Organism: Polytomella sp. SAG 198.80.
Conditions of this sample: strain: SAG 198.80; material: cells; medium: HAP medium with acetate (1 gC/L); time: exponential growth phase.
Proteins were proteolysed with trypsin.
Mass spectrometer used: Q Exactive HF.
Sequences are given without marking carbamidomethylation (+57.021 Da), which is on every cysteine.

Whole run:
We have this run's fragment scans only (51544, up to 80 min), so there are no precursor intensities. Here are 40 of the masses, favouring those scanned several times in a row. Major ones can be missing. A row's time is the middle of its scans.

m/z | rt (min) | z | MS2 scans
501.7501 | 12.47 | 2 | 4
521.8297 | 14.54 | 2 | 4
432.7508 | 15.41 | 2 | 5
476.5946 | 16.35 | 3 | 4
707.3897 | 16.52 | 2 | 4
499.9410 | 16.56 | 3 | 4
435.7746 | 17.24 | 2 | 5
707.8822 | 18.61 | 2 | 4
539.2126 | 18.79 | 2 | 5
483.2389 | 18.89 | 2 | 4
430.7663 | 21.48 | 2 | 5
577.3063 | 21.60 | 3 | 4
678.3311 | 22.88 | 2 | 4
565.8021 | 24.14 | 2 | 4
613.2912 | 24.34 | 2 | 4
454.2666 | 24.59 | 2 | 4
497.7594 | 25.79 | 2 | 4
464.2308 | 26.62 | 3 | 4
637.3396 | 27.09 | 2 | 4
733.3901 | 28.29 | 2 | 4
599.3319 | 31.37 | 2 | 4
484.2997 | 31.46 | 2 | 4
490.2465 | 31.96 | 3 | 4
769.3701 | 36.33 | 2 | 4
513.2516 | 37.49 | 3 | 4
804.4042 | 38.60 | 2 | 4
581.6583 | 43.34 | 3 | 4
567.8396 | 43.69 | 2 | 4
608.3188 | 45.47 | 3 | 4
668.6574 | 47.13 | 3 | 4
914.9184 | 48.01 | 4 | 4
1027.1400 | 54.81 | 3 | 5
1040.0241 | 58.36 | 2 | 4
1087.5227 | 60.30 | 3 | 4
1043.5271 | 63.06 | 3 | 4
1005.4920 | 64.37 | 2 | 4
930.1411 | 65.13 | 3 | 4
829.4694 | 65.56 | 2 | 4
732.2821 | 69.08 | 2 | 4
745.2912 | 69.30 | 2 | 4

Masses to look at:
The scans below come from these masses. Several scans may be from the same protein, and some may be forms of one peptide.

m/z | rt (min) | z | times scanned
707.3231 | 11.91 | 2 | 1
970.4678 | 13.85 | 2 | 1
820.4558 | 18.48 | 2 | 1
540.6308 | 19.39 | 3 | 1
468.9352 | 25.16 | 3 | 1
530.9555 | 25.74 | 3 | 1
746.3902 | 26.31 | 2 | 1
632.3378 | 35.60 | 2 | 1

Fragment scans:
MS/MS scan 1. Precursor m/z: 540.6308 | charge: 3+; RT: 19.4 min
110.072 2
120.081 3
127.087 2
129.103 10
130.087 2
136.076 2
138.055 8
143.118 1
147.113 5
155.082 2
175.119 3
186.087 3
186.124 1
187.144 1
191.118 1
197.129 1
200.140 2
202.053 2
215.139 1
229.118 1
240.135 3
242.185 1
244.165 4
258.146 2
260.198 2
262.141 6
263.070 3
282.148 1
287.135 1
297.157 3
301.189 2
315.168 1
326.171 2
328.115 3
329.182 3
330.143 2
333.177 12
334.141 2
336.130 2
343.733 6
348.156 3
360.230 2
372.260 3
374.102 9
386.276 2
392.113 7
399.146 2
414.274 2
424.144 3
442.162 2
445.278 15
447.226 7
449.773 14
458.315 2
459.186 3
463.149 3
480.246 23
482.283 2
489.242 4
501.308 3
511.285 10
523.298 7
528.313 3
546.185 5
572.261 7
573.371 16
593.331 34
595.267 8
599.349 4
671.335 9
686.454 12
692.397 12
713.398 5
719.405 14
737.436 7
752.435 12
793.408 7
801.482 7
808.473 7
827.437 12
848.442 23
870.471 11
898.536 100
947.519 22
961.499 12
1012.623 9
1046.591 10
Labelled peaks: 147.113 [y1 +K]; 262.141 [y2 +D]; 333.177 [y3 +A]; 480.246 [y4 +F]; 593.331 [y5 +L]; 692.397 [y6 +V]; 200.140 [b2 +KA]; 301.189 [b3 +T]; 414.274 [b4 +I]; 528.313 [b5 +N]; 599.349 [b6 +A]; 713.398 [b7 +N]; 827.437 [b8 +N]; 129.103 [y1-H2O]; 130.087 [y1-NH3]; 315.168 [y3-H2O]; 511.285 [b5-NH3]; 386.276 [a4]; 329.182 [int TIN]; 330.143 [int NNT]; 334.141 [int FAD]; 360.230 [int VLF]; 447.226 [int LFAD]; 120.081 [imm F]
Ranked matches:
- KATINANNTVLFADK	high, 99%
From: Uncharacterized protein (PPAR00522_LOCUS17407, A0A7S0VAL2, Polytomella parva)
Probably co-isolated: IDGTGQVVEFAEKPK, charge 3, m/z 539.96; its peaks: 229.118 [b2]; 244.165 [y2]; 372.260 [y3]; 671.335 [b7]; 947.519 [y8]; 1046.591 [y9]

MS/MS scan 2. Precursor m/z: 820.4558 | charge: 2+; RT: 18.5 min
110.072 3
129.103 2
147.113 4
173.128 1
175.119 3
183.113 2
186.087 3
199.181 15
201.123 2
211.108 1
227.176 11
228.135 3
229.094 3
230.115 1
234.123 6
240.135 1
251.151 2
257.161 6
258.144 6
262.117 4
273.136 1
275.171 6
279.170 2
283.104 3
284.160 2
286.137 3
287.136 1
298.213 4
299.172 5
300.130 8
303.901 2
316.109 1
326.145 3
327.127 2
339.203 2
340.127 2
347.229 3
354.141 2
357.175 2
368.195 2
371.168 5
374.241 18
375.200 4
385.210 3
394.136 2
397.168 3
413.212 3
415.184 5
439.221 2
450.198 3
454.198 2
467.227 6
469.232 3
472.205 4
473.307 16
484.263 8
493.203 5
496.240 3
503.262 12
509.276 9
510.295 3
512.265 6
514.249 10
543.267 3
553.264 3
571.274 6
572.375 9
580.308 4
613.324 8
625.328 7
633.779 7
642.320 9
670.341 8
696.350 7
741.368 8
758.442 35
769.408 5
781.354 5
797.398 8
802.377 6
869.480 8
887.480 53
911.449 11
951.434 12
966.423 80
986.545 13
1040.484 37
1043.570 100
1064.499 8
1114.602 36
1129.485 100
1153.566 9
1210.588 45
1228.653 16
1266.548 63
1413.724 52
Labelled peaks: 147.113 [y1 +K]; 275.171 [y2 +Q]; 374.241 [y3 +V]; 473.307 [y4 +V]; 572.375 [y5 +V]; 758.442 [y7 +GE]; 887.480 [y8 +E]; 986.545 [y9 +V]; 1043.570 [y10 +G]; 1114.602 [y11 +A]; 1228.653 [y12 +N]; 1413.724 [y14 +AN]; 227.176 [b2 +II]; 298.213 [b3 +A]; 129.103 [y1-H2O]; 257.161 [y2-H2O]; 258.144 [y2-NH3]; 869.480 [y8-H2O]; 509.276 [b5-NH3]; 580.308 [b6-NH3]; 199.181 [a2]; 228.135 [int AGV]; 286.137 [int GVE]; 299.172 [int IAN]; 300.130 [int ANN]; 357.175 [int AGVE]; 371.168 [int ANNA]; 385.210 [int GEVV]; 413.212 [int IANN]; 415.184 [int VEGE]
Ranked matches:
- IIANNAGVEGEVVVQK	high, 99%
From: Uncharacterized protein (PPAR00522_LOCUS17407, A0A7S0VAL2, Polytomella parva)

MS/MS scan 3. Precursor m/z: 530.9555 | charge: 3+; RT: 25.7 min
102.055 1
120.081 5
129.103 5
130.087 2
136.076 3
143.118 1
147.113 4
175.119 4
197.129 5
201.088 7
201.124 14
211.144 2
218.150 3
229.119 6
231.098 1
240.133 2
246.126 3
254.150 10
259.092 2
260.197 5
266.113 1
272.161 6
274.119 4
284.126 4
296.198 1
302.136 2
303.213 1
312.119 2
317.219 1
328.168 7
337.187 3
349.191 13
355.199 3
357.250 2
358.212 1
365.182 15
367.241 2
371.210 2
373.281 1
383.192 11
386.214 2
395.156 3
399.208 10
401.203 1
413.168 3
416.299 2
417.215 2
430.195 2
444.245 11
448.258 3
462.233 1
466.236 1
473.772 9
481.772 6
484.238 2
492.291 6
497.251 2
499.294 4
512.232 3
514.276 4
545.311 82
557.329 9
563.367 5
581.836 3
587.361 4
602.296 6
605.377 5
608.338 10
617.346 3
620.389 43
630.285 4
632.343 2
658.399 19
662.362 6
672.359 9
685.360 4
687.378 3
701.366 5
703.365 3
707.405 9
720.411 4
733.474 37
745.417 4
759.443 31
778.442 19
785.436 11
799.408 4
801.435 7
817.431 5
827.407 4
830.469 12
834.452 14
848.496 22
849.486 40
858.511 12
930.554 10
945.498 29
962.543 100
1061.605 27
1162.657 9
Labelled peaks: 147.113 [y1 +K]; 303.213 [y2 +R]; 416.299 [y3 +I]; 563.367 [y4 +F]; 620.389 [y5 +G]; 733.474 [y6 +L]; 367.241 [y6++]; 848.496 [y7 +D]; 962.543 [y8 +N]; 481.772 [y8++]; 1061.605 [y9 +V]; 1162.657 [y10 +T]; 581.836 [y10++]; 617.346 [y11++ +A]; 229.119 [b2 +VE]; 129.103 [y1-H2O]; 130.087 [y1-NH3]; 608.338 [y11-H2O++]; 512.232 [b5-H2O]; 201.124 [a2]; 254.150 [int ATV-H2O]; 272.161 [int ATV]; 284.126 [int EAT-H2O]; 302.136 [int EAT]; 401.203 [int EATV]; 430.195 [int TVND]; 102.055 [imm E]; 120.081 [imm F]
Ranked matches:
- VEEATVNDLGFIRK	high, 99%
From: Uncharacterized protein (PPAR00522_LOCUS17407, A0A7S0VAL2, Polytomella parva)

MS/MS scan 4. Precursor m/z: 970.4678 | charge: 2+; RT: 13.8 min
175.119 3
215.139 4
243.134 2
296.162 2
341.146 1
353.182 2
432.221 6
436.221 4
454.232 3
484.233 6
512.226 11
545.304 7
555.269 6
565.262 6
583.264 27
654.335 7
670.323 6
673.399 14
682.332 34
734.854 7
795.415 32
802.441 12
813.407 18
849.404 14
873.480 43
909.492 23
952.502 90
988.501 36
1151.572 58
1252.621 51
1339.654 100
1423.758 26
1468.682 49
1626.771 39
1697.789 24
Labelled peaks: 175.119 [y1 +R]; 432.221 [y3 +QE]; 545.304 [y4 +I]; 673.399 [y5 +K]; 802.441 [y6 +E]; 873.480 [y7 +A]; 988.501 [y8 +D]; 1151.572 [y9 +Y]; 1252.621 [y10 +T]; 1339.654 [y11 +S]; 670.323 [y11++]; 1468.682 [y12 +E]; 734.854 [y12++]; 1626.771 [y14 +GT]; 1697.789 [y15 +A]; 849.404 [y15++]; 243.134 [b2 +EL]; 296.162 [b3-H2O]; 353.182 [b4-H2O]; 454.232 [b5-H2O]; 583.264 [b6-H2O]; 215.139 [a2]
Ranked matches:
- ELAGTESTYDAEKIQER	high, 99%
From: Uncharacterized protein (PPAR00522_LOCUS17407, A0A7S0VAL2, Polytomella parva)

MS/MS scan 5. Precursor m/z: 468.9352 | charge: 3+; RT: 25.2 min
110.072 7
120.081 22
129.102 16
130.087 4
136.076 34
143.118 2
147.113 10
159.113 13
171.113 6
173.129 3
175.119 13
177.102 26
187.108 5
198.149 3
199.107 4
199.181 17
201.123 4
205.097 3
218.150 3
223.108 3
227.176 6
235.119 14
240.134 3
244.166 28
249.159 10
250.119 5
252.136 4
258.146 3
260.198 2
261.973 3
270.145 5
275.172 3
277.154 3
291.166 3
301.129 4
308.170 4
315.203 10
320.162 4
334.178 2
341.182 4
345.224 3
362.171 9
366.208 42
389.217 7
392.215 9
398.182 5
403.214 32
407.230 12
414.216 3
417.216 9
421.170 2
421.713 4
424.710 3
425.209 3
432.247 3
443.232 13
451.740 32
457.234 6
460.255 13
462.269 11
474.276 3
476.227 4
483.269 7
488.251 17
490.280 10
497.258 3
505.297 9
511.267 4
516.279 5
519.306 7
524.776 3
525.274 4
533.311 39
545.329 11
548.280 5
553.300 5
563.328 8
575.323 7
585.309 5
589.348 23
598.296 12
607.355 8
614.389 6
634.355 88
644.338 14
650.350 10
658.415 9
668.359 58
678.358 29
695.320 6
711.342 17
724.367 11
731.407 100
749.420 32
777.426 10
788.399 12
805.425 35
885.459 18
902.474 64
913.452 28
Labelled peaks: 147.113 [y1 +K]; 291.166 [y3 +SG]; 392.215 [y4 +T]; 505.297 [y5 +I]; 668.359 [y6 +Y]; 805.425 [y7 +H]; 403.214 [y7++]; 902.474 [y8 +P]; 451.740 [y8++]; 227.176 [b2 +II]; 129.102 [y1-H2O]; 130.087 [y1-NH3]; 187.108 [y2-NH3]; 650.350 [y6-H2O]; 788.399 [y7-NH3]; 199.181 [a2]; 398.182 [int YPH]; 414.216 [int HYI]; 511.267 [int LYPH]; 110.072 [imm H]; 136.076 [imm Y]
Ranked matches:
- IILYPHYITSGK	high, 99%
From: Signal recognition particle 19 kDa protein (PPAR00522_LOCUS9208, A0A7S0YF51, Polytomella parva)

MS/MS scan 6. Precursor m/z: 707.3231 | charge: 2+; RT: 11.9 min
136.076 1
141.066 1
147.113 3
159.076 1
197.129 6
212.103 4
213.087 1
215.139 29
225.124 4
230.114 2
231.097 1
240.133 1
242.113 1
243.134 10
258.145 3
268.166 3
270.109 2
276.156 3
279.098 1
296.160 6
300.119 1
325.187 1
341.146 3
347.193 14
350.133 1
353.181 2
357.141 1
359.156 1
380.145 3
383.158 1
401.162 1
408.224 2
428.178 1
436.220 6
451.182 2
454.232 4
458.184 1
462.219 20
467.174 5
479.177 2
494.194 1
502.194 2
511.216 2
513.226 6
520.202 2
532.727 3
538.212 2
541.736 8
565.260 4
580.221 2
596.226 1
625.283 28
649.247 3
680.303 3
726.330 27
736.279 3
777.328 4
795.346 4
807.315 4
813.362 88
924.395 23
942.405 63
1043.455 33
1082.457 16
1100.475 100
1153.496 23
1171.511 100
Relative to scan 4, the neutral mass is about 526.29 Da lighter. Shared peaks include scan 4's b2. Moved by the same mass: scan 4's y5 to 147.113 (y1 here), y6 to 276.156 (y2 here), y7 to 347.193 (y3 here), y8 to 462.219 (y4 here), y9 to 625.283 (y5 here).
Labelled peaks: 147.113 [y1 +K]; 276.156 [y2 +E]; 347.193 [y3 +A]; 462.219 [y4 +D]; 625.283 [y5 +Y]; 726.330 [y6 +T]; 813.362 [y7 +S]; 942.405 [y8 +E]; 1043.455 [y9 +T]; 1100.475 [y10 +G]; 1171.511 [y11 +A]; 243.134 [b2 +EL]; 258.145 [y2-H2O]; 795.346 [y7-H2O]; 924.395 [y8-H2O]; 513.226 [y9-H2O++]; 1082.457 [y10-H2O]; 541.736 [y10-H2O++]; 1153.496 [y11-H2O]; 225.124 [b2-H2O]; 296.160 [b3-H2O]; 353.181 [b4-H2O]; 454.232 [b5-H2O]; 215.139 [a2]; 141.066 [int GT-H2O]; 159.076 [int GT]; 212.103 [int AGT-H2O]; 213.087 [int TE-H2O]; 230.114 [int AGT]; 231.097 [int TE]; 279.098 [int YD]; 350.133 [int YDA]; 359.156 [int AGTE]; 380.145 [int TYD]; 451.182 [int TYDA]; 467.174 [int STYD]; 479.177 [int YDAE]; 136.076 [imm Y]
Ranked matches:
- ELAGTESTYDAEK	high, 99%
From: Uncharacterized protein (PPAR00522_LOCUS17407, A0A7S0VAL2, Polytomella parva)

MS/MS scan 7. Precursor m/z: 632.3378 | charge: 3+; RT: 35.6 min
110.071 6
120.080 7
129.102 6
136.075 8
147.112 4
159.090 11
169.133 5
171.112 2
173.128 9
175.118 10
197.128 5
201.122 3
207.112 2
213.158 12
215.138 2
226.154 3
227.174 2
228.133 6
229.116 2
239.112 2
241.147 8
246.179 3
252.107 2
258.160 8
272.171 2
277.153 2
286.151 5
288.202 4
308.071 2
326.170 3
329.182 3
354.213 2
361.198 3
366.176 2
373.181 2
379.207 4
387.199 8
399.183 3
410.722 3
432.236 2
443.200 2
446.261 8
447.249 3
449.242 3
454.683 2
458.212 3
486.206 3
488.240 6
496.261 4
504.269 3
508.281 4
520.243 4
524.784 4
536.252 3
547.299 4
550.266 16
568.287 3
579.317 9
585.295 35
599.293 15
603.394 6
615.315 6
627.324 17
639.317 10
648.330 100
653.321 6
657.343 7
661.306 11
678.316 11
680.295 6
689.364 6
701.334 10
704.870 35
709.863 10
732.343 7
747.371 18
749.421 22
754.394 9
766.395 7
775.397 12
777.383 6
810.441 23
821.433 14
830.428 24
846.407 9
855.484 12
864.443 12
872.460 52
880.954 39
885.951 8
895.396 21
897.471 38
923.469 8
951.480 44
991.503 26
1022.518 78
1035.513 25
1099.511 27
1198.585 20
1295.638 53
Labelled peaks: 175.118 [y1 +R]; 488.240 [y4 +PSE]; 585.295 [y5 +P]; 810.441 [y7 +PK]; 897.471 [y8 +S]; 449.242 [y8++]; 1099.511 [y10 +SD]; 550.266 [y10++]; 1198.585 [y11 +V]; 1295.638 [y12 +P]; 648.330 [y12++]; 704.870 [y13++ +L]; 754.394 [y14++ +V]; 201.122 [b2 +SI]; 387.199 [b3 +W]; 286.151 [y2-H2O]; 373.181 [y3-H2O]; 639.317 [y12-H2O++]; 173.128 [a2]; 399.183 [int PVSD]; 159.090 [imm W]
Ranked matches:
- SIWVLPVSDSPKPPSER as its M+1 isotope	high, 99%
From: Probable 6-phosphogluconolactonase (PPAR00522_LOCUS6263, A0A7S0URK9, Polytomella parva)

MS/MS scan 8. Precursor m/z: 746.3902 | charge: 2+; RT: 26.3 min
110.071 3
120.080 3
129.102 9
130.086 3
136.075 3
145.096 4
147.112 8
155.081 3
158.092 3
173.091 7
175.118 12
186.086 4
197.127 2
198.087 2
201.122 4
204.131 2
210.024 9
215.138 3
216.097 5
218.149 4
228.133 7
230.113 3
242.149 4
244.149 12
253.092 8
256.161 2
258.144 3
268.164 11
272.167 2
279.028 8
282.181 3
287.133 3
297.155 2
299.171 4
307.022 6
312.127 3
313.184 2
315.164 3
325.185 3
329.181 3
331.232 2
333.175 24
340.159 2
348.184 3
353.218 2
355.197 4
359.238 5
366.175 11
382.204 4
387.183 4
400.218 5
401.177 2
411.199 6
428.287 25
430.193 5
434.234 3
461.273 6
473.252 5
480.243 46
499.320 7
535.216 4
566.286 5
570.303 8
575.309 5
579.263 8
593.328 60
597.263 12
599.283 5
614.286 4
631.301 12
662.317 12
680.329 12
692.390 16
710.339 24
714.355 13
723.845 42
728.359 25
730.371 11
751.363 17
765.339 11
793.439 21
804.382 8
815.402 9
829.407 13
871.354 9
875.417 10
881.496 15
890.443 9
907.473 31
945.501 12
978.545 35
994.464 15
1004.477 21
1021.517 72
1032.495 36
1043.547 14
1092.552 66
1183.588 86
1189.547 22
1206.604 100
Compared with scan 1, the neutral mass is about 128.10 Da lighter. Shared peaks include scan 1's y1, y3, y4, y5 and y6. Moved by the same mass: that scan's b5 to 400.218 (b4 here).
Labelled peaks: 147.112 [y1 +K]; 333.175 [y3 +AD]; 480.243 [y4 +F]; 593.328 [y5 +L]; 692.390 [y6 +V]; 793.439 [y7 +T]; 907.473 [y8 +N]; 1021.517 [y9 +N]; 1092.552 [y10 +A]; 1206.604 [y11 +N]; 173.091 [b2 +AT]; 400.218 [b4 +IN]; 129.102 [y1-H2O]; 130.086 [y1-NH3]; 315.164 [y3-H2O]; 575.309 [y5-H2O]; 155.081 [b2-H2O]; 268.164 [b3-H2O]; 382.204 [b4-H2O]; 145.096 [a2]; 299.171 [int INA]; 329.181 [int TIN]; 401.177 [int ANNT]; 461.273 [int TVLF]; 120.080 [imm F]
Ranked matches:
- ATINANNTVLFADK	high, 99%
From: Uncharacterized protein (PPAR00522_LOCUS17407, A0A7S0VAL2, Polytomella parva)

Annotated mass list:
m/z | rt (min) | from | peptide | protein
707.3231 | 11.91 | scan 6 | ELAGTESTYDAEK | Uncharacterized protein (A0A7S0VAL2)
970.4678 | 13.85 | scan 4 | ELAGTESTYDAEKIQER | Uncharacterized protein (A0A7S0VAL2)
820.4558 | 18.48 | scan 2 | IIANNAGVEGEVVVQK | Uncharacterized protein (A0A7S0VAL2)
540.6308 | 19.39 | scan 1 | KATINANNTVLFADK | Uncharacterized protein (A0A7S0VAL2)
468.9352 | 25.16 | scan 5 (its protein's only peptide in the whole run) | IILYPHYITSGK | Signal recognition particle 19 kDa protein (A0A7S0YF51) (rests on one peptide)
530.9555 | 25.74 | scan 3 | VEEATVNDLGFIRK | Uncharacterized protein (A0A7S0VAL2)
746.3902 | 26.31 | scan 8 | ATINANNTVLFADK | Uncharacterized protein (A0A7S0VAL2)
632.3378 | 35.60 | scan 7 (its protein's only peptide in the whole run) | SIWVLPVSDSPKPPSER as its M+1 isotope | Probable 6-phosphogluconolactonase (A0A7S0URK9) (rests on one peptide)

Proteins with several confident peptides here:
- Scans 1, 2, 3, 4, 6 and 8: 6 peptides of Uncharacterized protein (PPAR00522_LOCUS17407, A0A7S0VAL2, Polytomella parva). These scans cover residues 333-360, 376-392 and 480-495 of its 580 residues.